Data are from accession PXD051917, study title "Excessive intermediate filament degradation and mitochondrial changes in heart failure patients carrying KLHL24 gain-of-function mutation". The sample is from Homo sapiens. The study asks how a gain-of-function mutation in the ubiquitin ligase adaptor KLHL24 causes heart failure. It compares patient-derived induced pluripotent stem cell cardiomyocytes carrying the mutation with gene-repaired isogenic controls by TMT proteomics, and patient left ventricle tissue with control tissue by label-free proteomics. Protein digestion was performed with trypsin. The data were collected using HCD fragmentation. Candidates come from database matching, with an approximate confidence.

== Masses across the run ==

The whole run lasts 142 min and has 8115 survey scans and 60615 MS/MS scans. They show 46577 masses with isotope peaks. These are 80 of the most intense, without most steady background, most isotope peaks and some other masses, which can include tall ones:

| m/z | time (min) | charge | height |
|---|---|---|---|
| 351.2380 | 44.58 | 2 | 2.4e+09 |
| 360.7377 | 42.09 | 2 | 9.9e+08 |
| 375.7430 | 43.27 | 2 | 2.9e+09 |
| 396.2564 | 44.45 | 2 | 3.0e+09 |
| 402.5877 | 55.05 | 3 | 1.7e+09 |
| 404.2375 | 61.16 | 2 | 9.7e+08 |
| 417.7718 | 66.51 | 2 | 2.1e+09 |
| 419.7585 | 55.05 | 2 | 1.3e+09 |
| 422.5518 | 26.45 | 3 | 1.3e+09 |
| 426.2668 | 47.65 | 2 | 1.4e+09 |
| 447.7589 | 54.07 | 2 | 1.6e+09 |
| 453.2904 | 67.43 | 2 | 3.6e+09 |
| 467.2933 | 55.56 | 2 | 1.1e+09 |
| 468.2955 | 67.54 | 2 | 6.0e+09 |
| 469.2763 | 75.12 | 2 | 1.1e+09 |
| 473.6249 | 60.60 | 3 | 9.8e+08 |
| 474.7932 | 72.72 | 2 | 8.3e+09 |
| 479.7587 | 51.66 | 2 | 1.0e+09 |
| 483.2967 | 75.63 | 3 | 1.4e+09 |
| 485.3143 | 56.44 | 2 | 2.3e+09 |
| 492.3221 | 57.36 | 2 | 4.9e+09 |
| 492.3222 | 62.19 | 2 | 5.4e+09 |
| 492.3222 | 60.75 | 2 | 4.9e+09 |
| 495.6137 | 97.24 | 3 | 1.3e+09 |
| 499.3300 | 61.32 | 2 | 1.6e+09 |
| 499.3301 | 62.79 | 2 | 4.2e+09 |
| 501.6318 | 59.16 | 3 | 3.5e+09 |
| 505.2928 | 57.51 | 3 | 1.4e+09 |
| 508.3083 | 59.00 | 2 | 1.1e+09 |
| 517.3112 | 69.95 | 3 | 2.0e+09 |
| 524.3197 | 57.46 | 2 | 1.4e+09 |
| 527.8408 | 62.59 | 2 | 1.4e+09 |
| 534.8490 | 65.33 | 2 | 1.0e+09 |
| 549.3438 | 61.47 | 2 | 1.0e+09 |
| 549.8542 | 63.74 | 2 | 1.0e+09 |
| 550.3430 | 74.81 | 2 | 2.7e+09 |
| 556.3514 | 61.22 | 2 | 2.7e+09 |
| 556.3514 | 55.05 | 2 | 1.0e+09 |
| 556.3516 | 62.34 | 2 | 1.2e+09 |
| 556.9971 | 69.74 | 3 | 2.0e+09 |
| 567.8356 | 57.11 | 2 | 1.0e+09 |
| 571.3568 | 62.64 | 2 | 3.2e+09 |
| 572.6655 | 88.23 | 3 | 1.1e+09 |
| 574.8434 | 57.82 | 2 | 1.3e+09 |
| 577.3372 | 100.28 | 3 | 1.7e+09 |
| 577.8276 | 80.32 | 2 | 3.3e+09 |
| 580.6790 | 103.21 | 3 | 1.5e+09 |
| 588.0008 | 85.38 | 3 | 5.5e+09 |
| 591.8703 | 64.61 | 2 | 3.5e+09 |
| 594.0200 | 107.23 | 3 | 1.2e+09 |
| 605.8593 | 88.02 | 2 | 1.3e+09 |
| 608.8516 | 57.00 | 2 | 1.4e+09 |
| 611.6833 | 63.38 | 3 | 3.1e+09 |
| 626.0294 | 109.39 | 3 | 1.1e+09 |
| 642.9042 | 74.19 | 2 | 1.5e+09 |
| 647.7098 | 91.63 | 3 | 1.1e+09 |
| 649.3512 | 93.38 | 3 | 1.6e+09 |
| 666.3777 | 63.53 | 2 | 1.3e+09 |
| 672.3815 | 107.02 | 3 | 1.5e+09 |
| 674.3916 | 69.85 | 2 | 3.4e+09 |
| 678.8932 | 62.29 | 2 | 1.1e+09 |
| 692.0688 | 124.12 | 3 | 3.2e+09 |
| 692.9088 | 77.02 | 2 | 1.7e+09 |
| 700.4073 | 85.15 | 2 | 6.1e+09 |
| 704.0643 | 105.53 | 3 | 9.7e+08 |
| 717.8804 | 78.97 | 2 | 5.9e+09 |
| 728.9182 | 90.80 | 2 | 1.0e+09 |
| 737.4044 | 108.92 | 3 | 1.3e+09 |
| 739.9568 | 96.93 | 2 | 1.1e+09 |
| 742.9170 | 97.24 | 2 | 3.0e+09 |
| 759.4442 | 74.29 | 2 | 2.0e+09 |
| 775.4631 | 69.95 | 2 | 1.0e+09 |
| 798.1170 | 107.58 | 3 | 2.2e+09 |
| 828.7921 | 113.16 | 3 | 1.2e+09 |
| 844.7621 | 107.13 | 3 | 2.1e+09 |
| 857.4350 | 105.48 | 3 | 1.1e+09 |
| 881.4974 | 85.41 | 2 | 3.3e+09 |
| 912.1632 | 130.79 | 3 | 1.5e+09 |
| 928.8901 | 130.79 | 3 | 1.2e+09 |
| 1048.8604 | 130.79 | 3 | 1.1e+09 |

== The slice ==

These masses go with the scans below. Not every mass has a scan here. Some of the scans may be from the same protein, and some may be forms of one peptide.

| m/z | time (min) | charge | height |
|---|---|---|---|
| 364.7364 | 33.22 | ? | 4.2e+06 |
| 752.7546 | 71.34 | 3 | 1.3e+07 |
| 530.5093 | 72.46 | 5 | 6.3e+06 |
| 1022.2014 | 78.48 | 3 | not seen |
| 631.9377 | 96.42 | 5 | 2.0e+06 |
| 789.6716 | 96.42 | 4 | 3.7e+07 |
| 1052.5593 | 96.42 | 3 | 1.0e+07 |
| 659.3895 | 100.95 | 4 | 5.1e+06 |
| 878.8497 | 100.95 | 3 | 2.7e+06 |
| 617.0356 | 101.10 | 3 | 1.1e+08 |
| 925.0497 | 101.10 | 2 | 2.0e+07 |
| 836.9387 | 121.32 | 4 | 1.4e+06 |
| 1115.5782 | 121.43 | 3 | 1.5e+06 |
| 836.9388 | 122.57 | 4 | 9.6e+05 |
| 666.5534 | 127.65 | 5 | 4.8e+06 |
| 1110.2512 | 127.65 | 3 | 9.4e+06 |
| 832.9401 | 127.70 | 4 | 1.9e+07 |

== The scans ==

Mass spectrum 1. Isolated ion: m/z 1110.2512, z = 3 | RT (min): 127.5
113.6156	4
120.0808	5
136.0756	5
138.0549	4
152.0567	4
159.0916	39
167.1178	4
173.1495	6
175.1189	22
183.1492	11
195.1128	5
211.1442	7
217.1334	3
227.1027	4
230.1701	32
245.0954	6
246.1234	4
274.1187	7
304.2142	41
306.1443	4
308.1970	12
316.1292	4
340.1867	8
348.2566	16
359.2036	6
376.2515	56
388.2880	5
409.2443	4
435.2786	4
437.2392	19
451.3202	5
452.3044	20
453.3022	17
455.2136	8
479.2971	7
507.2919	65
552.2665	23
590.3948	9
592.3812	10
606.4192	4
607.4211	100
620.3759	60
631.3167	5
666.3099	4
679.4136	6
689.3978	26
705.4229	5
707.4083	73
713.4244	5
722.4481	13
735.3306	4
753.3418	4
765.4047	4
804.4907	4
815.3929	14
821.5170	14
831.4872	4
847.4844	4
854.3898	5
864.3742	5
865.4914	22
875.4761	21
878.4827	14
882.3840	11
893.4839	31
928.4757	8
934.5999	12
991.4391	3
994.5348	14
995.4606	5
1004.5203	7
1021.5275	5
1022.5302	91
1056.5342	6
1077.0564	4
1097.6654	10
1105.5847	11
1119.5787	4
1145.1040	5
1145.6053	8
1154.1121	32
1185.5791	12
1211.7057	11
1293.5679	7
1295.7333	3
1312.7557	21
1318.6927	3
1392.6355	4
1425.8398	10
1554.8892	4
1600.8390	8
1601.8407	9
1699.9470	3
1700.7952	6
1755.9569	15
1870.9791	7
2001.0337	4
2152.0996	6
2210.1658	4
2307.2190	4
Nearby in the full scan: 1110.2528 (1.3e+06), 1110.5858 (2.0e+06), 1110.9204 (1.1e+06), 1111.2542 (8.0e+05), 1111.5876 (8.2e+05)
Assignment: [+304.2071]-AMLSWEPPLEDGGSEITNYIVDK[+304.2071]R - confident, 99%
Assignments: Y immonium at 136.0756, W immonium at 159.0916, PP-CO internal at 167.1178, y1 at 175.1189, PL-CO internal at 183.1492, PP internal at 195.1128, PL internal at 211.1442, EP internal at 227.1027, SW-CO internal at 246.1234, SW internal at 274.1187, y2++ at 304.2142, PPL internal at 308.1970, WE internal at 316.1292, PLE internal at 340.1867, a1 at 348.2566, b1 at 376.2515, EPPL internal at 437.2392, PLED internal at 455.2136, a2 at 479.2971, b2 at 507.2919, PPLED internal at 552.2665, y2-NH3 at 590.3948, a3 at 592.3812, y2 at 607.4211, b3 at 620.3759, a4 at 679.4136, b4-H2O at 689.3978, y3-NH3 at 705.4229, b4 at 707.4083, y9++ at 713.4244, y3 at 722.4481, y4-NH3 at 804.4907, y4 at 821.5170, a5 at 865.4914, b5-H2O at 875.4761, y13++ at 878.4827, b5 at 893.4839, y5 at 934.5999, a6 at 994.5348, b6-H2O at 1004.5203, b6 at 1022.5302, y6 at 1097.6654, y17++ at 1105.5847, b7 at 1119.5787, y18-H2O++ at 1145.1040, y18-NH3++ at 1145.6053, y18++ at 1154.1121, y7 at 1211.7057, y8-NH3 at 1295.7333, y8 at 1312.7557, y9 at 1425.8398, y10 at 1554.8892, y13 at 1755.9569, y14 at 1870.9791, y17 at 2210.1658, y18 at 2307.2190

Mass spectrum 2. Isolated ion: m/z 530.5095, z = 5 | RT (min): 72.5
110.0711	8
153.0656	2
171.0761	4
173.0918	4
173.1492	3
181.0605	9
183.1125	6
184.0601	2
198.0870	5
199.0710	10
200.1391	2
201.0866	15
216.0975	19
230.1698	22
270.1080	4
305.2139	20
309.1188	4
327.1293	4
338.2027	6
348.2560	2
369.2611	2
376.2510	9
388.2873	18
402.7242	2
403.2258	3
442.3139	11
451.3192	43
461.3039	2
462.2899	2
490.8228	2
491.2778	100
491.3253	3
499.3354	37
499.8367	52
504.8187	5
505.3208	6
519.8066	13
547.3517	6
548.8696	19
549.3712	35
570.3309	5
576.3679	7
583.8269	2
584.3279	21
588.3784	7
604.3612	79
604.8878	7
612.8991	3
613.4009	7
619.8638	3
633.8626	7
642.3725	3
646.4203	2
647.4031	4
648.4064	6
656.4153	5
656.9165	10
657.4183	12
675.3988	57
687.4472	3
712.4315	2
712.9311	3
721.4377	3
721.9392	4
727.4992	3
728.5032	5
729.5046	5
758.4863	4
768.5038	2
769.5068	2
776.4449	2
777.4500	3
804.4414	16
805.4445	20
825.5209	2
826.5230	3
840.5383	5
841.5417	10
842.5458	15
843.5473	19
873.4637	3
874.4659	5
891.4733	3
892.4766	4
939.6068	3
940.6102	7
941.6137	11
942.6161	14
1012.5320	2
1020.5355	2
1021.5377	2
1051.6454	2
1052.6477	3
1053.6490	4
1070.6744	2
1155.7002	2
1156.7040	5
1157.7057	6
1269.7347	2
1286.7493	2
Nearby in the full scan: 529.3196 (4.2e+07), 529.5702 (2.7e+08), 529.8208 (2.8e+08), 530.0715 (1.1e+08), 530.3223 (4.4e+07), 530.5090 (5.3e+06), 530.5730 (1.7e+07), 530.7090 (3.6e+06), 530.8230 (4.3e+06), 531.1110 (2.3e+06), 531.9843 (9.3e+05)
Assignment: [+304.2071]-K[+304.2071]GEDEVVTSSHLAVHK[+304.2071] - probable, 90%
Assignments: H immonium at 110.0711, cleaved tag at 305.2139, b1++ at 369.2611, y1 at 451.3192, b3++ at 462.2899, y6++ at 504.8187, y6++ isotope at 505.3208, b4++ at 519.8066, b5++ at 584.3279, y2 at 588.3784, b6++ at 633.8626, y9++ at 642.3725, y3 at 687.4472, y4 at 758.4863

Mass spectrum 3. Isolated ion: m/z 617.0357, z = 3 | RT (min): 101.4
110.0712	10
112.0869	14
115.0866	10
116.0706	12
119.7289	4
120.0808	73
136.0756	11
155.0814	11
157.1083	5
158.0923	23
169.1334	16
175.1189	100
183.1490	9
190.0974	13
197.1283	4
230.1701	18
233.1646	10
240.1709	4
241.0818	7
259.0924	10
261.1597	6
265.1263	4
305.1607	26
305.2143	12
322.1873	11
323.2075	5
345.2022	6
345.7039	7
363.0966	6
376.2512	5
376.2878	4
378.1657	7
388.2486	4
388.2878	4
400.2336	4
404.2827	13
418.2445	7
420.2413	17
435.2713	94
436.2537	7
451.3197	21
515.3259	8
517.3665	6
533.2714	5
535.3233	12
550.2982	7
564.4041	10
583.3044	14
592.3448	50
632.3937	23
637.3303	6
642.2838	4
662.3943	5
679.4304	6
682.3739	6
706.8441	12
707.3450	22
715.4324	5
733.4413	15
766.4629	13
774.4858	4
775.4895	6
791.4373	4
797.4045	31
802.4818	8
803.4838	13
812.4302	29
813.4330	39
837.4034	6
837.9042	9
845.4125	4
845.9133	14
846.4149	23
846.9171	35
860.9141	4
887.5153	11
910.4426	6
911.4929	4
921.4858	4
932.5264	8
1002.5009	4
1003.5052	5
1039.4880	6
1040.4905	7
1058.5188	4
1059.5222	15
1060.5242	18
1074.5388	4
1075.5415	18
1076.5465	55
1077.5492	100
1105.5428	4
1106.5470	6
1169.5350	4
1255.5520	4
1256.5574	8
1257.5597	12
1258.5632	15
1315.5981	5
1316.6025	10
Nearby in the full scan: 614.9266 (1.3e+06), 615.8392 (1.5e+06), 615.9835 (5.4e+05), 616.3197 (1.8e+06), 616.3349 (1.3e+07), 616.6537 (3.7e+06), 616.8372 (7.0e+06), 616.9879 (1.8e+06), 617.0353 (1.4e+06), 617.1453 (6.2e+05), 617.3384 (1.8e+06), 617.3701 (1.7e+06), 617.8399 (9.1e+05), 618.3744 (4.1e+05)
Assignment: [+304.2071]-VLDTPGPVSDLK[+304.2071] - probable, 90%
Assignments: cleaved tag at 305.2143, a1 at 376.2878, b1 at 404.2827, y1 at 451.3197, b2 at 517.3665, y2 at 564.4041, b3 at 632.3937, y3 at 679.4304, b4-H2O at 715.4324, b4 at 733.4413, y4 at 766.4629, b6 at 887.5153
Another precursor seems to contribute: [+304.2071]-ARFEELC[+57.0215]SDLFR, charge 3, m/z 616.32; its peaks: y1 at 175.1189, y2 at 322.1873, y3 at 435.2713, y4 at 550.2982, y5 at 637.3303, y7 at 910.4426, y8 at 1039.4880, y10 at 1315.5981

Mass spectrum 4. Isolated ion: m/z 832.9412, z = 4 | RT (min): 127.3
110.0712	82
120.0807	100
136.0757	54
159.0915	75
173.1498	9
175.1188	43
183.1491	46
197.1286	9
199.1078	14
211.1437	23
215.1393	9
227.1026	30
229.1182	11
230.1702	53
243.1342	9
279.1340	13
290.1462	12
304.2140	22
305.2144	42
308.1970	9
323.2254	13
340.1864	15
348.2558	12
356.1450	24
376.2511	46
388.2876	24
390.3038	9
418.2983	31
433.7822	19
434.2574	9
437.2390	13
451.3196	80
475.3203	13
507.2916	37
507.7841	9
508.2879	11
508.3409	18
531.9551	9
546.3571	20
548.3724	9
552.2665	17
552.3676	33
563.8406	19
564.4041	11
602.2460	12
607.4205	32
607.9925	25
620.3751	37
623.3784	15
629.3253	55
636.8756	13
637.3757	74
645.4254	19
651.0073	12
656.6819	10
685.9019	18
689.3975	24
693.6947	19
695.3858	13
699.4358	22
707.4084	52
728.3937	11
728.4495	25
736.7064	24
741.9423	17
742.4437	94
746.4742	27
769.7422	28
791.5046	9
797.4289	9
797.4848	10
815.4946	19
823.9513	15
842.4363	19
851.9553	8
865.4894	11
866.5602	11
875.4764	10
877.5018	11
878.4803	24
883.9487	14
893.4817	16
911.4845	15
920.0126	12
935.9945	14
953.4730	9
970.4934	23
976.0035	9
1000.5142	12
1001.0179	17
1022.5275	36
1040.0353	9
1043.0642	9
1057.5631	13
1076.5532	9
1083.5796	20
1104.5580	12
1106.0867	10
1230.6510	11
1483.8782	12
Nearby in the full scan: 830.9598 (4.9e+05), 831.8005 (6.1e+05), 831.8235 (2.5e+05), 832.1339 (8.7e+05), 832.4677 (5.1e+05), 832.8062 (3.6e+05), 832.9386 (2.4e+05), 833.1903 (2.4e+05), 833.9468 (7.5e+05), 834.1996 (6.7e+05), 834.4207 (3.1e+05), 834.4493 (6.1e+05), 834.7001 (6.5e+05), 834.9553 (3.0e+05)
Same neutral mass as scan 1, in a different charge state and at about the same time. The peaks in common include scan 1's b3, b4, b5, b6, y1, y2, y2++ and y13++.
Assignment: [+304.2071]-AMLSWEPPLEDGGSEITNYIVDK[+304.2071]R - probable, 90%
Assignments: Y immonium at 136.0757, W immonium at 159.0915, y1 at 175.1188, y2++ at 304.2140, cleaved tag at 305.2144, PPL internal at 308.1970, PLE internal at 340.1864, a1 at 348.2558, b1 at 376.2511, EPPL internal at 437.2390, b2 at 507.2916, PPLED internal at 552.2665, y2 at 607.4205, b3 at 620.3751, b4-H2O at 689.3975, b4 at 707.4084, y18+++ at 769.7422, a5 at 865.4894, b5-H2O at 875.4764, y13++ at 878.4803, b5 at 893.4817, y14++ at 935.9945, y15++ at 1000.5142, y15++ isotope at 1001.0179, b6 at 1022.5275

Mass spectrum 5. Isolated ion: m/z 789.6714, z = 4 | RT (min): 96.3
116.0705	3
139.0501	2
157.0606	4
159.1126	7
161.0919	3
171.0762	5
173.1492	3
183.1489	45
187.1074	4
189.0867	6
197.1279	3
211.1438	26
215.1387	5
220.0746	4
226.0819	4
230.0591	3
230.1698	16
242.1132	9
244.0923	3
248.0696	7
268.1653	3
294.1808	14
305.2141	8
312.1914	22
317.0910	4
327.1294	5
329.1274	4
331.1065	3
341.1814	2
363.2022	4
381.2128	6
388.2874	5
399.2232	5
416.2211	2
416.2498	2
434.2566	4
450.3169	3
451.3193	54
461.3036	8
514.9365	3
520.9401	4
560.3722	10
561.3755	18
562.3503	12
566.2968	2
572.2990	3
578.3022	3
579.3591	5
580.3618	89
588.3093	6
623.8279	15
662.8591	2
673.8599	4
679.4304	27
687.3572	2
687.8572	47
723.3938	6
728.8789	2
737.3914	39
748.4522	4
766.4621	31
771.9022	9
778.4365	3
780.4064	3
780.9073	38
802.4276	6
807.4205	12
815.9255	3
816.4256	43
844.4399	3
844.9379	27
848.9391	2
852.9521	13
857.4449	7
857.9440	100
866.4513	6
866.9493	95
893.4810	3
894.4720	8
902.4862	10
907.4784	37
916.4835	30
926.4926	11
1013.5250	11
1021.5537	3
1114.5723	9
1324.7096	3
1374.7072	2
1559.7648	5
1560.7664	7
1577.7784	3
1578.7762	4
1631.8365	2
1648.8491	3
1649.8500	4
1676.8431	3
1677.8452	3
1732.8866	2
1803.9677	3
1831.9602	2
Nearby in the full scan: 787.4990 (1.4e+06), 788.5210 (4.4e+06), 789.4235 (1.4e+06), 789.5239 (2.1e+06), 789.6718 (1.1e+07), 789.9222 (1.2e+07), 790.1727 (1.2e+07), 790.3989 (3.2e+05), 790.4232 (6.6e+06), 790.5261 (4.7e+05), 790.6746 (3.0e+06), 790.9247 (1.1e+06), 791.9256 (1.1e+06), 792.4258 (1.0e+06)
Assignment: [+304.2071]-ETSRPNWAQVSATVPITSC[+57.0215]SVEK[+304.2071] - confident, 99%
Assignments: VS-CO internal at 159.1126, TS-CO internal at 161.0919, TS-H2O internal at 171.0762, PI-CO internal at 183.1489, VS internal at 187.1074, TS internal at 189.0867, VP internal at 197.1279, PI internal at 211.1438, IT internal at 215.1387, SC[+57.0215]-CO internal at 220.0746, SC[+57.0215]-H2O internal at 230.0591, SC[+57.0215] internal at 248.0696, PIT-H2O internal at 294.1808, cleaved tag at 305.2141, PIT internal at 312.1914, b4-NH3++ at 381.2128, PITS internal at 399.2232, b1 at 434.2566, y1 at 451.3193, y2-H2O at 562.3503, y2 at 580.3618, b7++ at 588.3093, b8++ at 623.8279, y9++ at 662.8591, y3 at 679.4304, b9++ at 687.8572, b10-NH3++ at 728.8789, b10++ at 737.3914, y4-H2O at 748.4522, y4 at 766.4621, b11-H2O++ at 771.9022, b4 at 778.4365, b11++ at 780.9073, b12-H2O++ at 807.4205, b12++ at 816.4256, b13-H2O++ at 857.9440, b13++ at 866.9493, b14-H2O++ at 907.4784, b14++ at 916.4835, y5 at 926.4926, y6 at 1013.5250, b16++ at 1021.5537, y7 at 1114.5723, y9 at 1324.7096, b9 at 1374.7072, b12 at 1631.8365, b13 at 1732.8866, a14 at 1803.9677, b14 at 1831.9602

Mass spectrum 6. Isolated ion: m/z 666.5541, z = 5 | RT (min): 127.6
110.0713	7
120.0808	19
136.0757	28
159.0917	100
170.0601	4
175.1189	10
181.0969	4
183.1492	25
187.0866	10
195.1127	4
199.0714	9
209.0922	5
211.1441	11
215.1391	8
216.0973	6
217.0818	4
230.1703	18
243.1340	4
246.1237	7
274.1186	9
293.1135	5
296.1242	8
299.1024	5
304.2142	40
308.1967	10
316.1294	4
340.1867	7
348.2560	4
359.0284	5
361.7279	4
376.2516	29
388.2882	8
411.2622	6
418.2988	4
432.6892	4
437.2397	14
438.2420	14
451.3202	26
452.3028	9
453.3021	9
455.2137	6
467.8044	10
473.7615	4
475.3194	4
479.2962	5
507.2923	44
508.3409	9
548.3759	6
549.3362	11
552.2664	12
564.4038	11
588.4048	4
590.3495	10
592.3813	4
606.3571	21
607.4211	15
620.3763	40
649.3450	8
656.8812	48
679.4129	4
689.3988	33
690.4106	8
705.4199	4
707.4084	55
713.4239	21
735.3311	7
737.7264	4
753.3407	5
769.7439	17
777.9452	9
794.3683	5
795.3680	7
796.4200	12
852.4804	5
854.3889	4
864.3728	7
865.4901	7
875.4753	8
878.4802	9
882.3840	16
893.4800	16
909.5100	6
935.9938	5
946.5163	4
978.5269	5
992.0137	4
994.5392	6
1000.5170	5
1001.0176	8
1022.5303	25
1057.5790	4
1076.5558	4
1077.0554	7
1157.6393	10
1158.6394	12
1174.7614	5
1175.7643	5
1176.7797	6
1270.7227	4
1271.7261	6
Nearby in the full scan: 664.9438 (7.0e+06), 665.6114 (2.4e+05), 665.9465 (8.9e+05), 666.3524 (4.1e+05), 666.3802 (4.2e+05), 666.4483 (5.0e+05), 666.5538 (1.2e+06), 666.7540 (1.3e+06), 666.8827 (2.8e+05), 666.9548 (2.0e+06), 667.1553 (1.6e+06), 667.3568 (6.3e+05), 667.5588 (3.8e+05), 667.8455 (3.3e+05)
Same neutral mass as scan 4, in a different charge state and at about the same time. Shared peaks include that scan's b6, y1, y2, y2++, y13++, y14++, y15++ and y18+++.
Assignment: [+304.2071]-AMLSWEPPLEDGGSEITNYIVDK[+304.2071]R - confident, 99%
Assignments: Y immonium at 136.0757, W immonium at 159.0917, y1 at 175.1189, PL-CO internal at 183.1492, PP internal at 195.1127, SE-H2O internal at 199.0714, PL internal at 211.1441, IT internal at 215.1391, TN internal at 216.0973, SE internal at 217.0818, LE internal at 243.1340, SW-CO internal at 246.1237, SW internal at 274.1186, y2++ at 304.2142, PPL internal at 308.1967, WE internal at 316.1294, PLE internal at 340.1867, a1 at 348.2560, y3++ at 361.7279, b1 at 376.2516, y4++ at 411.2622, EPPL internal at 437.2397, PLED internal at 455.2137, y5++ at 467.8044, a2 at 479.2962, b2 at 507.2923, y6++ at 549.3362, PPLED internal at 552.2664, a3 at 592.3813, y7++ at 606.3571, y2 at 607.4211, b3 at 620.3763, y8++ at 656.8812, a4 at 679.4129, b4-H2O at 689.3988, y3-NH3 at 705.4199, b4 at 707.4084, y9++ at 713.4239, y18+++ at 769.7439, y10++ at 777.9452, a5 at 865.4901, b5-H2O at 875.4753, y13++ at 878.4802, b5 at 893.4800, y14++ at 935.9938, a6 at 994.5392, y15++ at 1000.5170, y15++ isotope at 1001.0176, b6 at 1022.5303

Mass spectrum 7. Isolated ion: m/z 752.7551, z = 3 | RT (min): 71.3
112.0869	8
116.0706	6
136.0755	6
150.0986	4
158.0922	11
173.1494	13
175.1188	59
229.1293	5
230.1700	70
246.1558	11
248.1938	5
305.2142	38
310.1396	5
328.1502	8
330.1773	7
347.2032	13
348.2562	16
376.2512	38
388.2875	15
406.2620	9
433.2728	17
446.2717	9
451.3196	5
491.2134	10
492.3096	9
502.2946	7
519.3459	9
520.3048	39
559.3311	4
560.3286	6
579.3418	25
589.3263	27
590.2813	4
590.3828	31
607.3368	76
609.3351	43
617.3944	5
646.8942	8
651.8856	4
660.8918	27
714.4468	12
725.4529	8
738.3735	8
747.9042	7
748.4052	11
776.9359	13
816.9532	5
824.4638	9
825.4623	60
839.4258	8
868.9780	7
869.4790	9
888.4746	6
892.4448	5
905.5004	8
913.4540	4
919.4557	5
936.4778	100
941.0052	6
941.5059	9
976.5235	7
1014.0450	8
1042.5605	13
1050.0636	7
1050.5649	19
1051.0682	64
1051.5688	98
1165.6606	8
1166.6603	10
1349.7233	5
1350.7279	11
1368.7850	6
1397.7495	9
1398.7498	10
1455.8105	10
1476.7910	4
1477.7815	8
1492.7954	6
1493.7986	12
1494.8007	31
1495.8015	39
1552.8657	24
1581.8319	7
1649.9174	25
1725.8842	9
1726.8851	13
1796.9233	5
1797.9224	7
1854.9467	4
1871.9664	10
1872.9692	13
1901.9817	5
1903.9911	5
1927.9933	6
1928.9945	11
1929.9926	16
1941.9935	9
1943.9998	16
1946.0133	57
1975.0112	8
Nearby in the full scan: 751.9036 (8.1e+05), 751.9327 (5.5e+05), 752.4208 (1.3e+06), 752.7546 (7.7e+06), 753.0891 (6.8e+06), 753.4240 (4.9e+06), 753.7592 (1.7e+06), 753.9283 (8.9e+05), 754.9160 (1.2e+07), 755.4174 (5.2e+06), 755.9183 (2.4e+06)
Assignment: [+304.2071]-AGSSPPSK[+304.2071]PTEYVTAR - confident, 99%
Assignments: R-NH3 immonium at 112.0869, Y immonium at 136.0755, y1-NH3 at 158.0922, y1 at 175.1188, y2-NH3 at 229.1293, y2 at 246.1558, cleaved tag at 305.2142, PTE-H2O internal at 310.1396, PTE internal at 328.1502, y3-NH3 at 330.1773, y3 at 347.2032, a1 at 348.2562, b1 at 376.2512, b2 at 433.2728, y4 at 446.2717, PTEY internal at 491.2134, a3 at 492.3096, b3-H2O at 502.2946, b3 at 520.3048, a4 at 579.3418, b4-H2O at 589.3263, PTEYV internal at 590.2813, b4 at 607.3368, y5 at 609.3351, PSK[+304.2071] internal at 617.3944, b8-H2O++ at 651.8856, b8++ at 660.8918, PPSK[+304.2071] internal at 714.4468, y6 at 738.3735, y11++ at 776.9359, y12-NH3++ at 816.9532, b11++ at 824.4638, y12++ at 825.4623, y7 at 839.4258, y13++ at 868.9780, y13++ isotope at 869.4790, b7 at 888.4746, y8-NH3 at 919.4557, y8 at 936.4778, y15++ at 941.0052, y15++ isotope at 941.5059, y9 at 1368.7850, y10 at 1455.8105, y11 at 1552.8657, y12 at 1649.9174

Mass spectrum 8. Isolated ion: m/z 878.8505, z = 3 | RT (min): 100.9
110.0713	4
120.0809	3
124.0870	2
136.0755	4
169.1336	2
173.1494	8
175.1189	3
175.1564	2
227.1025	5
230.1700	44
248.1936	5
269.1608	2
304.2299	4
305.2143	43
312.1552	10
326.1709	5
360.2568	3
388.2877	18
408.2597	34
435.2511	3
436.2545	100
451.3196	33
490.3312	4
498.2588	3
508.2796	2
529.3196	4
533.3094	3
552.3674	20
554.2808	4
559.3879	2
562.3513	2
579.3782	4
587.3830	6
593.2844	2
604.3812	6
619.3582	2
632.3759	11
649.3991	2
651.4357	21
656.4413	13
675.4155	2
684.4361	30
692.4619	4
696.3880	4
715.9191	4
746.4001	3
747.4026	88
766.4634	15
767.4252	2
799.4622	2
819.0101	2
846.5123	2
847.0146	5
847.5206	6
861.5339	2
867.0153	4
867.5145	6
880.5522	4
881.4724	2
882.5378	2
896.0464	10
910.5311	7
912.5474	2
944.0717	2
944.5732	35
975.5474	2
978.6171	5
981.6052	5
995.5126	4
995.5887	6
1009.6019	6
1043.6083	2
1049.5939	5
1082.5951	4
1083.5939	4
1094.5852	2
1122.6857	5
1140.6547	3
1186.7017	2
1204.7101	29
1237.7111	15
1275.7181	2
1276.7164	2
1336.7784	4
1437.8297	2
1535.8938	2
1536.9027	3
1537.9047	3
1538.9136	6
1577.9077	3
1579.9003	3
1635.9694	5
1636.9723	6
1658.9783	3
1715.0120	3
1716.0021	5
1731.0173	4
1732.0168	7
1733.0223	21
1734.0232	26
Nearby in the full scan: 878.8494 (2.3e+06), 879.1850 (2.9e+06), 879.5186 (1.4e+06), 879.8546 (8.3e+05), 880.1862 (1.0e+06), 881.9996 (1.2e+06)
Assignment: [+304.2071]-MPVDPPGK[+304.2071]PEVIDVTK[+304.2071] - confident, 99%
Assignments: PE internal at 227.1025, cleaved tag at 305.2143, PVD internal at 312.1552, PEV internal at 326.1709, a1 at 408.2597, b1 at 436.2545, y1 at 451.3196, GK[+304.2071] internal at 490.3312, b2 at 533.3094, y2 at 552.3674, PEVID internal at 554.2808, PGK[+304.2071] internal at 587.3830, a3 at 604.3812, b3 at 632.3759, y3 at 651.4357, PPGK[+304.2071] internal at 684.4361, b8++ at 715.9191, b4 at 747.4026, y4 at 766.4634, y9++ at 819.0101, y10++ at 847.5206, y5-H2O at 861.5339, y11++ at 896.0464, PPGK[+304.2071]PE internal at 910.5311, PGK[+304.2071]PEV internal at 912.5474, y12++ at 944.5732, y6 at 978.6171, y8-H2O at 1186.7017, y8 at 1204.7101

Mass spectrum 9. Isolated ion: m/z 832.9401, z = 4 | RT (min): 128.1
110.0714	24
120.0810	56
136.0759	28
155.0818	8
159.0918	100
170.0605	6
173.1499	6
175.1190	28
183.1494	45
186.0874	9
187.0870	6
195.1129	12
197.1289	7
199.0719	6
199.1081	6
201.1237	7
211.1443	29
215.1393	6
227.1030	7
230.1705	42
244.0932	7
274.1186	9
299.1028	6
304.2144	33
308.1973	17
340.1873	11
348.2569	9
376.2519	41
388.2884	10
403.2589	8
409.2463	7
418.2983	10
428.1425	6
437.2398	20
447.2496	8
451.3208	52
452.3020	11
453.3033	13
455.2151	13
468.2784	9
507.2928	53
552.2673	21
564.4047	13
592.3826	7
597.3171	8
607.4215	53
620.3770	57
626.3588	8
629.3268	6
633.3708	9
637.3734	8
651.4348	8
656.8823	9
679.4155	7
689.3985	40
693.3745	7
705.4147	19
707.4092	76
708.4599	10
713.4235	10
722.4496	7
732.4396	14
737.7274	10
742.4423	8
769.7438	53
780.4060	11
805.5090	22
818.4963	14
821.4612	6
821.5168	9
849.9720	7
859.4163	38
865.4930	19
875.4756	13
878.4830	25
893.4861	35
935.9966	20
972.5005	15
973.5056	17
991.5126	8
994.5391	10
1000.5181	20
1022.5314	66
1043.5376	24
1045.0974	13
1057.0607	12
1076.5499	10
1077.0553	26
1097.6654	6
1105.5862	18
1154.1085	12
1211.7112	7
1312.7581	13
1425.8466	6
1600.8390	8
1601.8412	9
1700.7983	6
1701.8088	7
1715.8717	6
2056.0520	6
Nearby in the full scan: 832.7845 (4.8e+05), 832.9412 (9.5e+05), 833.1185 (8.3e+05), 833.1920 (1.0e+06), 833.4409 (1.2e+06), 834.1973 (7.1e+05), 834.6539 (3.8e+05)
Same neutral mass as scan 1, in a different charge state. The peaks in common include that scan's y6, y7, y8, y9, y9++, y13++, y17++ and y18++.
Assignment: [+304.2071]-AMLSWEPPLEDGGSEITNYIVDK[+304.2071]R - confident, 99%
Assignments: Y immonium at 136.0759, W immonium at 159.0918, y1 at 175.1190, PL-CO internal at 183.1494, PP internal at 195.1129, IT-H2O internal at 197.1289, EP-CO internal at 199.1081, LS internal at 201.1237, PL internal at 211.1443, IT internal at 215.1393, EP internal at 227.1030, SW internal at 274.1186, y2++ at 304.2144, PPL internal at 308.1973, PLE internal at 340.1873, a1 at 348.2569, b1 at 376.2519, EPPL internal at 437.2398, PLED internal at 455.2151, b2 at 507.2928, PPLED internal at 552.2673, a3 at 592.3826, y2 at 607.4215, b3 at 620.3770, y8++ at 656.8823, a4 at 679.4155, b4-H2O at 689.3985, b4 at 707.4092, y9++ at 713.4235, y3 at 722.4496, y18+++ at 769.7438, y11++ at 821.4612, y4 at 821.5168, y12++ at 849.9720, a5 at 865.4930, b5-H2O at 875.4756, y13++ at 878.4830, b5 at 893.4861, y14++ at 935.9966, y15-H2O++ at 991.5126, a6 at 994.5391, y15++ at 1000.5181, b6 at 1022.5314, y16++ at 1057.0607, y6 at 1097.6654, y17++ at 1105.5862, y18++ at 1154.1085, y7 at 1211.7112, y8 at 1312.7581, y9 at 1425.8466

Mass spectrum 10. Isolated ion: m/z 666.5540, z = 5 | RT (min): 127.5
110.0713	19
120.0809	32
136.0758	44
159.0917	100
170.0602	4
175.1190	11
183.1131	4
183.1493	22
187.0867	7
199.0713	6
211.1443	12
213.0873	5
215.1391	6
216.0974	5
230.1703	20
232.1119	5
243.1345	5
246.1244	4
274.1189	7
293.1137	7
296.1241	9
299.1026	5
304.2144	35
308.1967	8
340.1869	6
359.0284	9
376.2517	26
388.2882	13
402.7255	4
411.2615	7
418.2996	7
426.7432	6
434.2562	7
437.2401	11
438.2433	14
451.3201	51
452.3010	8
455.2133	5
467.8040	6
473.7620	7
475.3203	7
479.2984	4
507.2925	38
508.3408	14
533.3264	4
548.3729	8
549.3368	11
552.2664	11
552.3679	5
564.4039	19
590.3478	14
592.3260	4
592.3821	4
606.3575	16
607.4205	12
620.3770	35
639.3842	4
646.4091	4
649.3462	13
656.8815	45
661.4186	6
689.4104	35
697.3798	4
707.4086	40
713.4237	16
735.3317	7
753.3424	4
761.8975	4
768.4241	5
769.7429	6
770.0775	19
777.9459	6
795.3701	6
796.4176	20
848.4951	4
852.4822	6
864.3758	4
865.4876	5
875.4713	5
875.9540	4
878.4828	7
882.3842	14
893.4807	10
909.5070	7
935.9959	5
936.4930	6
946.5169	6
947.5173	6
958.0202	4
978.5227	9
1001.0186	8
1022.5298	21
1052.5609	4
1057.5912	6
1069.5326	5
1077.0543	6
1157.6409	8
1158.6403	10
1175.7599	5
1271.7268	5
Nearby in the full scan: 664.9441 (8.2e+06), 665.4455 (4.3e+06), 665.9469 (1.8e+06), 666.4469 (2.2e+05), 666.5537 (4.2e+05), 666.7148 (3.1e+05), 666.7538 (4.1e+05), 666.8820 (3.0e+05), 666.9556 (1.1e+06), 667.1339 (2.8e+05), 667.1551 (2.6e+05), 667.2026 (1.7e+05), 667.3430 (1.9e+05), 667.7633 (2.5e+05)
The same precursor as scan 6 and at about the same time. The peaks in common include that scan's y6++, y7++, y8++, y9++, y10++, y13++, y14++ and y18+++.
Assignment: [+304.2071]-AMLSWEPPLEDGGSEITNYIVDK[+304.2071]R - confident, 99%
Assignments: Y immonium at 136.0758, W immonium at 159.0917, y1 at 175.1190, PL-CO internal at 183.1493, PL internal at 211.1443, IT internal at 215.1391, TN internal at 216.0974, LE internal at 243.1345, SW-CO internal at 246.1244, SW internal at 274.1189, y2++ at 304.2144, PPL internal at 308.1967, PLE internal at 340.1869, b1 at 376.2517, y4++ at 411.2615, EPPL internal at 437.2401, PLED internal at 455.2133, y5++ at 467.8040, a2 at 479.2984, b2 at 507.2925, y6++ at 549.3368, PPLED internal at 552.2664, a3 at 592.3821, y7++ at 606.3575, y2 at 607.4205, b3 at 620.3770, y8++ at 656.8815, b4 at 707.4086, y9++ at 713.4237, y18+++ at 769.7429, y10++ at 777.9459, a5 at 865.4876, b5-H2O at 875.4713, y13++ at 878.4828, b5 at 893.4807, y14++ at 935.9959, y14++ isotope at 936.4930, b6 at 1022.5298

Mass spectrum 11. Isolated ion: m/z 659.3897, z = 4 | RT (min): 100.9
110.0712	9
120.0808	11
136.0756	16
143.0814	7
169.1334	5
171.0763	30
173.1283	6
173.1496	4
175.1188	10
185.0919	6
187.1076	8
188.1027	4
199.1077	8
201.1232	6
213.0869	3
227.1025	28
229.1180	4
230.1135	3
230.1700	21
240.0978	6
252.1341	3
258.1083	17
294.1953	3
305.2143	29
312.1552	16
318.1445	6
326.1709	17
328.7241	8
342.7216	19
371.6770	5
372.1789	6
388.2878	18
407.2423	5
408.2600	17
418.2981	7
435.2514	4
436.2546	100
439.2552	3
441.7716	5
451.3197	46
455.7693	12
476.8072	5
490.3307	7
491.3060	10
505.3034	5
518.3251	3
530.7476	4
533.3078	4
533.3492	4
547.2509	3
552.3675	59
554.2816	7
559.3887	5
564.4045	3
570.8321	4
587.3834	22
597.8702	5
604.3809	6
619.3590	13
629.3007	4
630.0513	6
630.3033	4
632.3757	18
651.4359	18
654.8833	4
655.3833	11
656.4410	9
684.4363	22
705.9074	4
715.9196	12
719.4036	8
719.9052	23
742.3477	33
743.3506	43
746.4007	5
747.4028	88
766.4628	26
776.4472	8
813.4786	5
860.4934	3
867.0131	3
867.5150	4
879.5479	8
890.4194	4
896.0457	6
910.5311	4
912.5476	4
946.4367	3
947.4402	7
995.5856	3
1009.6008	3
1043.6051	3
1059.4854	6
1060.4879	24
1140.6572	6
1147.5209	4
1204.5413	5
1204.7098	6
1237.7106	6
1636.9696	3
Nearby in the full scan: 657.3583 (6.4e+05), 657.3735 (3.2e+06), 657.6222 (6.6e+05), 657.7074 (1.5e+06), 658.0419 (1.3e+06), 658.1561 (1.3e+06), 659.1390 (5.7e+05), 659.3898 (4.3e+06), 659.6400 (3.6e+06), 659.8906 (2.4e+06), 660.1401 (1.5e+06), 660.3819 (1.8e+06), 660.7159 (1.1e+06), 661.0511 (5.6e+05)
The same neutral mass as scan 8, at another charge and at about the same time. Recurring here: that scan's b4, b8++, y1, y2, y3, y4, y8 and y11++.
Assignment: [+304.2071]-MPVDPPGK[+304.2071]PEVIDVTK[+304.2071] - confident, 99%
Assignments: PPG internal at 252.1341, cleaved tag at 305.2143, PVD internal at 312.1552, PEV internal at 326.1709, a1 at 408.2600, b1 at 436.2546, PEVI internal at 439.2552, y1 at 451.3197, b2 at 533.3078, y2 at 552.3675, PEVID internal at 554.2816, PGK[+304.2071] internal at 587.3834, a3 at 604.3809, y12+++ at 630.0513, b3 at 632.3757, y3 at 651.4359, parent-H2O++++ at 654.8833, PPGK[+304.2071] internal at 684.4363, b8++ at 715.9196, a4 at 719.4036, b4 at 747.4028, y4 at 766.4628, PGK[+304.2071]PE internal at 813.4786, y5 at 879.5479, y11++ at 896.0457, PPGK[+304.2071]PE internal at 910.5311, PGK[+304.2071]PEV internal at 912.5476, y8 at 1204.7098

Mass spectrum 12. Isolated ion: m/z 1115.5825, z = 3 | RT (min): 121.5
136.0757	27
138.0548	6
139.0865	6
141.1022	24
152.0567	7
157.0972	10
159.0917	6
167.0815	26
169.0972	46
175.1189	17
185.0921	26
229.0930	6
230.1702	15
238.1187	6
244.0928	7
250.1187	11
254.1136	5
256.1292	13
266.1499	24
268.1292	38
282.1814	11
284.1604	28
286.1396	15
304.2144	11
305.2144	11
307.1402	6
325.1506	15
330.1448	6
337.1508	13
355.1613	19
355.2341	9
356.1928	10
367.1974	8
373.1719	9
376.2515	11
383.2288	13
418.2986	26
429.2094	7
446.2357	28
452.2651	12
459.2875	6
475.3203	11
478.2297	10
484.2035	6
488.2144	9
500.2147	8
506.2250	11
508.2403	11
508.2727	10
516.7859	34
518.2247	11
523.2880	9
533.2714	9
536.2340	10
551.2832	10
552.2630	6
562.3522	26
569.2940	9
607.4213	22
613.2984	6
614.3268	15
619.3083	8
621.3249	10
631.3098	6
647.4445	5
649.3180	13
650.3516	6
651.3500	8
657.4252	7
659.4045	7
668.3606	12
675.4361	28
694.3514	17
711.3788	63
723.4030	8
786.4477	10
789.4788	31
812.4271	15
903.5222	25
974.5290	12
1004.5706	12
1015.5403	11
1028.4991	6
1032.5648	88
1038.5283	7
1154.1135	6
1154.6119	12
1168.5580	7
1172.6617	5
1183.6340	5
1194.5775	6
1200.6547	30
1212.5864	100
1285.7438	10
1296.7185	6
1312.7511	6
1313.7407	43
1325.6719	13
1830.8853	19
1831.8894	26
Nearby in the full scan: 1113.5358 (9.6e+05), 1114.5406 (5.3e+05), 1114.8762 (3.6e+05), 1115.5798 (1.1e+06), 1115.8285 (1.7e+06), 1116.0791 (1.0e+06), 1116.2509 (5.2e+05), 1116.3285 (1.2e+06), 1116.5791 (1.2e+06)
Against scan 4, the neutral mass is about 15.99 Da heavier. Recurring here: scan 4's b1, y1, y2 and y2++. Moved by the same mass: scan 4's b2 to 523.2880, b4 to 723.4030, b6 to 1038.5283.
Assignment: [+304.2071]-AM[+15.9949]LSWEPPLEDGGSEITNYIVDK[+304.2071]R - probable, 90%
Assignments: Y immonium at 136.0757, W immonium at 159.0917, y1 at 175.1189, y2++ at 304.2144, cleaved tag at 305.2144, b1 at 376.2515, y5-NH3++ at 459.2875, b2 at 523.2880, y2 at 607.4213, b4-CH4SO at 659.4045, b4 at 723.4030, b6-CH4SO at 974.5290, b6 at 1038.5283, y18++ at 1154.1135, y18++ isotope at 1154.6119, y8 at 1312.7511

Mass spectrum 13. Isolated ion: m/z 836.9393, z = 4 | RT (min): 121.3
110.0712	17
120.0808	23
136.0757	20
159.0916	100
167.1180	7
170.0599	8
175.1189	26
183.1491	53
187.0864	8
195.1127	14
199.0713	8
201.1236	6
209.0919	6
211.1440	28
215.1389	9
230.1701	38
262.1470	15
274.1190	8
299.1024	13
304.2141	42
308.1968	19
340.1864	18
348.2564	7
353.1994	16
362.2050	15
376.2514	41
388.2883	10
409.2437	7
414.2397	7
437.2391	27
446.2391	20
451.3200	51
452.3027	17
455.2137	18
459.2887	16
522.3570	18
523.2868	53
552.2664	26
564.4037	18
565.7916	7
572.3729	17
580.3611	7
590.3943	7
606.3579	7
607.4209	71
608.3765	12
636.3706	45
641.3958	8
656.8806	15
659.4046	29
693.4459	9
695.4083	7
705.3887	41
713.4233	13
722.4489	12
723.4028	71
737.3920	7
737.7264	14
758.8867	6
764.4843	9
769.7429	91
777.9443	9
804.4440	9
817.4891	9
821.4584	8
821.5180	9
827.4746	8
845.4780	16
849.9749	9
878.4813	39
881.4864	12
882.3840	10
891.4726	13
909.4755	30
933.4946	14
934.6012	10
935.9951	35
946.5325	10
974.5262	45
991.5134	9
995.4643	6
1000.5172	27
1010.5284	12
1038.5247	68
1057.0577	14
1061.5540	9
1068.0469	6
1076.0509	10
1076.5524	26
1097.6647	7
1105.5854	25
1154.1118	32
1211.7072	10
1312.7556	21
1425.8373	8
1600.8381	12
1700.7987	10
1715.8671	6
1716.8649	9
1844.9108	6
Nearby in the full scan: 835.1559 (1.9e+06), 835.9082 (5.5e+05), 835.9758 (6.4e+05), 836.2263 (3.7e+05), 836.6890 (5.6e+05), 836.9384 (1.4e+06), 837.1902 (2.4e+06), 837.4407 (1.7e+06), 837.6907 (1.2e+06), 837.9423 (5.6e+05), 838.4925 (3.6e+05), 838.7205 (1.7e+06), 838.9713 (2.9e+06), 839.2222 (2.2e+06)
Same neutral mass as scan 12, at another charge and at about the same time. Shared peaks include scan 12's b2, b4, b6, y1, y2, y2++, y8 and y18++.
Assignment: [+304.2071]-AM[+15.9949]LSWEPPLEDGGSEITNYIVDK[+304.2071]R - confident, 99%
Assignments: Y immonium at 136.0757, W immonium at 159.0916, PP-CO internal at 167.1180, y1 at 175.1189, PL-CO internal at 183.1491, PP internal at 195.1127, LS internal at 201.1236, PL internal at 211.1440, IT internal at 215.1389, SW internal at 274.1190, y2++ at 304.2141, PPL internal at 308.1968, PLE internal at 340.1864, a1 at 348.2564, b1 at 376.2514, EPPL internal at 437.2391, PLED internal at 455.2137, y5-NH3++ at 459.2887, b2 at 523.2868, PPLED internal at 552.2664, b3-CH4SO at 572.3729, y2-NH3 at 590.3943, y7++ at 606.3579, y2 at 607.4209, a3 at 608.3765, b3 at 636.3706, y8++ at 656.8806, b4-CH4SO at 659.4046, a4 at 695.4083, b4-H2O at 705.3887, y9++ at 713.4233, y3 at 722.4489, b4 at 723.4028, y17+++ at 737.3920, y17+++ isotope at 737.7264, y18+++ at 769.7429, y10++ at 777.9443, y11++ at 821.4584, y4 at 821.5180, b5-CH4SO at 845.4780, y12++ at 849.9749, y13++ at 878.4813, a5 at 881.4864, b5-H2O at 891.4726, b5 at 909.4755, y5 at 934.6012, y14++ at 935.9951, b6-CH4SO at 974.5262, y15-H2O++ at 991.5134, y15++ at 1000.5172, a6 at 1010.5284, b6 at 1038.5247, y16++ at 1057.0577, y6 at 1097.6647, y17++ at 1105.5854, y18++ at 1154.1118, y7 at 1211.7072, y8 at 1312.7556, y9 at 1425.8373

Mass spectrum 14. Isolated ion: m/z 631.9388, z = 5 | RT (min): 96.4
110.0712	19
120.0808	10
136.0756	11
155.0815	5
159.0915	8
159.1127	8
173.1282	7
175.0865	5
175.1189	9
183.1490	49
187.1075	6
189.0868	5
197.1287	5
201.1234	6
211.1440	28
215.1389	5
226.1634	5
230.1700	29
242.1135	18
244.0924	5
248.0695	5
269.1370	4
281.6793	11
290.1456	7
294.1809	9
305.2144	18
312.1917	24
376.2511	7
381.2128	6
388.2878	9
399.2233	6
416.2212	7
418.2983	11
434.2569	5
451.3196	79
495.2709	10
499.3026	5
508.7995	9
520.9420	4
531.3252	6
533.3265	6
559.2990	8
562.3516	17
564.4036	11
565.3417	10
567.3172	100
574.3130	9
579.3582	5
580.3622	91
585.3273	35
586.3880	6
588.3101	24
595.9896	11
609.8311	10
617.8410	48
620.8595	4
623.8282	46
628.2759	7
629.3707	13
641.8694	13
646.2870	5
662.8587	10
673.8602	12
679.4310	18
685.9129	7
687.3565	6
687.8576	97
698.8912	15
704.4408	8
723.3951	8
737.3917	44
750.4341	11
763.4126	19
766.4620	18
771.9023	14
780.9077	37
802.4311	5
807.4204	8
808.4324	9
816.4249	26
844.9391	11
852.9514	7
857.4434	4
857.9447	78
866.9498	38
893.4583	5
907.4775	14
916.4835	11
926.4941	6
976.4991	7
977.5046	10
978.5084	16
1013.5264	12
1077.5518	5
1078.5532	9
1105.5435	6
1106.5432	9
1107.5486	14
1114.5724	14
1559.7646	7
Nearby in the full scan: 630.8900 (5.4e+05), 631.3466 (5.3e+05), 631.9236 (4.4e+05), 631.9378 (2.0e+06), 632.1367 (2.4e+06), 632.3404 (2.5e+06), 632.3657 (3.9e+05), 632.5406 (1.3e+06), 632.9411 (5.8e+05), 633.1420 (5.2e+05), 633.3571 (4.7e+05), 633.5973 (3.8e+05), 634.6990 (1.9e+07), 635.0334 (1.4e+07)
Same neutral mass as scan 5, in a different charge state and at about the same time. Recurring here: that scan's y1, y2, y3, y4, y5, y6, y7 and y9++.
Assignment: [+304.2071]-ETSRPNWAQVSATVPITSC[+57.0215]SVEK[+304.2071] - confident, 99%
Assignments: W immonium at 159.0915, VS-CO internal at 159.1127, TV-CO internal at 173.1282, PI-CO internal at 183.1490, VS internal at 187.1075, TS internal at 189.0868, VP internal at 197.1287, TV internal at 201.1234, PI internal at 211.1440, IT internal at 215.1389, y1++ at 226.1634, SC[+57.0215] internal at 248.0695, y2-H2O++ at 281.6793, PIT-H2O internal at 294.1809, cleaved tag at 305.2144, PIT internal at 312.1917, b4-NH3++ at 381.2128, PITS internal at 399.2233, b1 at 434.2569, y1 at 451.3196, b6++ at 495.2709, y2-H2O at 562.3516, y2 at 580.3622, b7++ at 588.3101, b8++ at 623.8282, PITSC[+57.0215]S internal at 646.2870, y9++ at 662.8587, y3 at 679.4310, b9++ at 687.8576, b10++ at 737.3917, y4 at 766.4620, b11-H2O++ at 771.9023, b11++ at 780.9077, b12-H2O++ at 807.4204, b12++ at 816.4249, b13-H2O++ at 857.9447, b13++ at 866.9498, b14-H2O++ at 907.4775, b14++ at 916.4835, y5 at 926.4941, y6 at 1013.5264, y7 at 1114.5724

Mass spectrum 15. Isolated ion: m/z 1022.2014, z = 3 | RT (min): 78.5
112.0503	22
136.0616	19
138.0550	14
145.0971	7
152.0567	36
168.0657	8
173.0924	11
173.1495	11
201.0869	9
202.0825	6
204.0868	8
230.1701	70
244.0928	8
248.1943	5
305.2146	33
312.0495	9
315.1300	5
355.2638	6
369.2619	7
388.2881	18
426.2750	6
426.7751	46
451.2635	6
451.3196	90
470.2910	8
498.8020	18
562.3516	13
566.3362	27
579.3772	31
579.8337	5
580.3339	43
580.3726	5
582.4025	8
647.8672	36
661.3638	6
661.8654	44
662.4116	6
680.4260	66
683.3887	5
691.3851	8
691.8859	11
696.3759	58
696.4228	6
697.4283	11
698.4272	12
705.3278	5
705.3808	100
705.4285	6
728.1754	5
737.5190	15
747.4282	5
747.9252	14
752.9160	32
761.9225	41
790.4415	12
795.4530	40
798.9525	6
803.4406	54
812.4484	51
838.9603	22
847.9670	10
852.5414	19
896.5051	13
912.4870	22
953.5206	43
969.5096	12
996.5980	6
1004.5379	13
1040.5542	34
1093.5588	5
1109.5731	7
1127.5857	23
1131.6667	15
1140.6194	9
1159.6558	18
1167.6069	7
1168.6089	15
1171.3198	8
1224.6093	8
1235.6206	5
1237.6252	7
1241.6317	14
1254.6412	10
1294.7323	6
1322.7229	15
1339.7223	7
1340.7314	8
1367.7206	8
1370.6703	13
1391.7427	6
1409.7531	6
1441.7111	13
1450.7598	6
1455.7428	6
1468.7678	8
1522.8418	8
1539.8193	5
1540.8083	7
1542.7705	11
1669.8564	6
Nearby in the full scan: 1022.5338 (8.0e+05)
Assignment: [+304.2071]-K[+304.2071]DSGYYSLTAENSSGTDTQK[+304.2071] - confident, 99%
Assignments: TA-CO internal at 145.0971, TA internal at 173.0924, AE internal at 201.0869, NS internal at 202.0825, EN internal at 244.0928, cleaved tag at 305.2146, AEN internal at 315.1300, b1++ at 369.2619, b2++ at 426.7751, y1 at 451.3196, b3++ at 470.2910, b4++ at 498.8020, y2-NH3 at 562.3516, y2 at 579.3772, b5++ at 580.3339, b6++ at 661.8654, y3-H2O at 662.4116, y3 at 680.4260, b7-H2O++ at 696.3759, b7++ at 705.3808, b1 at 737.5190, b8-H2O++ at 752.9160, b8++ at 761.9225, y4 at 795.4530, b9-H2O++ at 803.4406, b9++ at 812.4484, b10-H2O++ at 838.9603, b10++ at 847.9670, b2 at 852.5414, y5 at 896.5051, b11++ at 912.4870, y6 at 953.5206, b12++ at 969.5096, b4 at 996.5980, y7 at 1040.5542, y8-H2O at 1109.5731, y8 at 1127.5857, a5 at 1131.6667, b5 at 1159.6558, y9-NH3 at 1224.6093, y9 at 1241.6317, a6 at 1294.7323, b6 at 1322.7229, y10 at 1370.6703, b7-H2O at 1391.7427, b7 at 1409.7531, y11 at 1441.7111, b8 at 1522.8418

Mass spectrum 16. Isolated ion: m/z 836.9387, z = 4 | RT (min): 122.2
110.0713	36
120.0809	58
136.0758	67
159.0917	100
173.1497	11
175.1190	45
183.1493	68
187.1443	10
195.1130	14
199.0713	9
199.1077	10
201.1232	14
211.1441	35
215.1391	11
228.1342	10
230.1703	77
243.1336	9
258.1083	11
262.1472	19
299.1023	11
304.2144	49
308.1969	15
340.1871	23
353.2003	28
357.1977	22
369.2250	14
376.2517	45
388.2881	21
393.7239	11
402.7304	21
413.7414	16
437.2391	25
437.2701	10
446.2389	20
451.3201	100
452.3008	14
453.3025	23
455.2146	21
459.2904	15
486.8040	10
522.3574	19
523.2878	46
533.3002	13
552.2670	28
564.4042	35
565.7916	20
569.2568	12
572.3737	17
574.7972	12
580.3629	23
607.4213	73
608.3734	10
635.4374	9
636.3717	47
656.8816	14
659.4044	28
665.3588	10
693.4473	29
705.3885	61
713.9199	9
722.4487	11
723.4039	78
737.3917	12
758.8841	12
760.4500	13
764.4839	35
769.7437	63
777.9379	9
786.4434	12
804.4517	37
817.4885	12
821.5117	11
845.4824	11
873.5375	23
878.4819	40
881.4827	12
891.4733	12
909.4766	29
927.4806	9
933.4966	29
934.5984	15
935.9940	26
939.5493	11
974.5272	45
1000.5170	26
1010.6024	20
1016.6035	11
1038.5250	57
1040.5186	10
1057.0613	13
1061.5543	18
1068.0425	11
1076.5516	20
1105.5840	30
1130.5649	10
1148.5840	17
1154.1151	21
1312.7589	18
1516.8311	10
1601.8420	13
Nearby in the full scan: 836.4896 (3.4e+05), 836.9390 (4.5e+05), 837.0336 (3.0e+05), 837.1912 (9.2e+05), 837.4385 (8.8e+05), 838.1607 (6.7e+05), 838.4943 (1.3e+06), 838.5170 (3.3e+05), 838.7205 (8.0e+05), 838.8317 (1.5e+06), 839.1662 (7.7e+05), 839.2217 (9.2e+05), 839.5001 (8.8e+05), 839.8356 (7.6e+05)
The same neutral mass as scan 12, in a different charge state. The peaks in common include scan 12's b2, b4, b6, y1, y2, y2++, y8 and y18++.
Assignment: [+304.2071]-AM[+15.9949]LSWEPPLEDGGSEITNYIVDK[+304.2071]R - confident, 99%
Assignments: Y immonium at 136.0758, W immonium at 159.0917, y1 at 175.1190, PL-CO internal at 183.1493, IT-CO internal at 187.1443, PP internal at 195.1130, LS internal at 201.1232, PL internal at 211.1441, IT internal at 215.1391, LE internal at 243.1336, y2++ at 304.2144, PPL internal at 308.1969, PLE internal at 340.1871, b1 at 376.2517, EPPL internal at 437.2391, PLED internal at 455.2146, y5-NH3++ at 459.2904, b2 at 523.2878, PPLED internal at 552.2670, PLEDGG internal at 569.2568, b3-CH4SO at 572.3737, y2 at 607.4213, a3 at 608.3734, b3 at 636.3717, y8++ at 656.8816, b4-CH4SO at 659.4044, b4-H2O at 705.3885, y3 at 722.4487, b4 at 723.4039, y17+++ at 737.3917, y18+++ at 769.7437, y10++ at 777.9379, y4 at 821.5117, b5-CH4SO at 845.4824, y13++ at 878.4819, a5 at 881.4827, b5-H2O at 891.4733, b5 at 909.4766, y14-NH3++ at 927.4806, y5 at 934.5984, y14++ at 935.9940, b6-CH4SO at 974.5272, y15++ at 1000.5170, b6 at 1038.5250, y16++ at 1057.0613, y17++ at 1105.5840, y18++ at 1154.1151, y8 at 1312.7589

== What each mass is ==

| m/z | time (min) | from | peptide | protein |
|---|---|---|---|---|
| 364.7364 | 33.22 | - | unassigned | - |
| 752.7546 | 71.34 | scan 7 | [+304.2071]-AGSSPPSK[+304.2071]PTEYVTAR | TTN |
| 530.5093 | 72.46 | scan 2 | [+304.2071]-K[+304.2071]GEDEVVTSSHLAVHK[+304.2071] | TTN |
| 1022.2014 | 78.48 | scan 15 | [+304.2071]-K[+304.2071]DSGYYSLTAENSSGTDTQK[+304.2071] | TTN |
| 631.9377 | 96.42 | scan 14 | [+304.2071]-ETSRPNWAQVSATVPITSC[+57.0215]SVEK[+304.2071] | TTN |
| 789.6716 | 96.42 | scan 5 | [+304.2071]-ETSRPNWAQVSATVPITSC[+57.0215]SVEK[+304.2071] | TTN |
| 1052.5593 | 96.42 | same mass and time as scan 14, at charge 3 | [+304.2071]-ETSRPNWAQVSATVPITSC[+57.0215]SVEK[+304.2071] | TTN |
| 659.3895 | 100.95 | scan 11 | [+304.2071]-MPVDPPGK[+304.2071]PEVIDVTK[+304.2071] | TTN |
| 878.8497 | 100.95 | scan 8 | [+304.2071]-MPVDPPGK[+304.2071]PEVIDVTK[+304.2071] | TTN |
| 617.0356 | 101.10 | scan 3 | [+304.2071]-VLDTPGPVSDLK[+304.2071] | TTN |
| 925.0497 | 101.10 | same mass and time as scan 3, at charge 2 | [+304.2071]-VLDTPGPVSDLK[+304.2071] | TTN |
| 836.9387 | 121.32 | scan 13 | [+304.2071]-AM[+15.9949]LSWEPPLEDGGSEITNYIVDK[+304.2071]R | TTN |
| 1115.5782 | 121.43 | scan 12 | [+304.2071]-AM[+15.9949]LSWEPPLEDGGSEITNYIVDK[+304.2071]R | TTN |
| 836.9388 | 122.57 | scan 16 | [+304.2071]-AM[+15.9949]LSWEPPLEDGGSEITNYIVDK[+304.2071]R | TTN |
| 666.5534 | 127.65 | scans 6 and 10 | [+304.2071]-AMLSWEPPLEDGGSEITNYIVDK[+304.2071]R | TTN |
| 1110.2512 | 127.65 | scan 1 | [+304.2071]-AMLSWEPPLEDGGSEITNYIVDK[+304.2071]R | TTN |
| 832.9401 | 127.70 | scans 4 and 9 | [+304.2071]-AMLSWEPPLEDGGSEITNYIVDK[+304.2071]R | TTN |

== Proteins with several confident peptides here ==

- Scans 1, 2, 3, 4, 5, 6, 7, 8, 9, 10, 11, 12, 13, 14, 15 and 16: 7 peptides of Titin (TTN, Q8WZ42). These scans cover residues 19622-19633, 19861-19876, 19891-19910, 20099-20130 and 20332-20378 of its 34350 residues.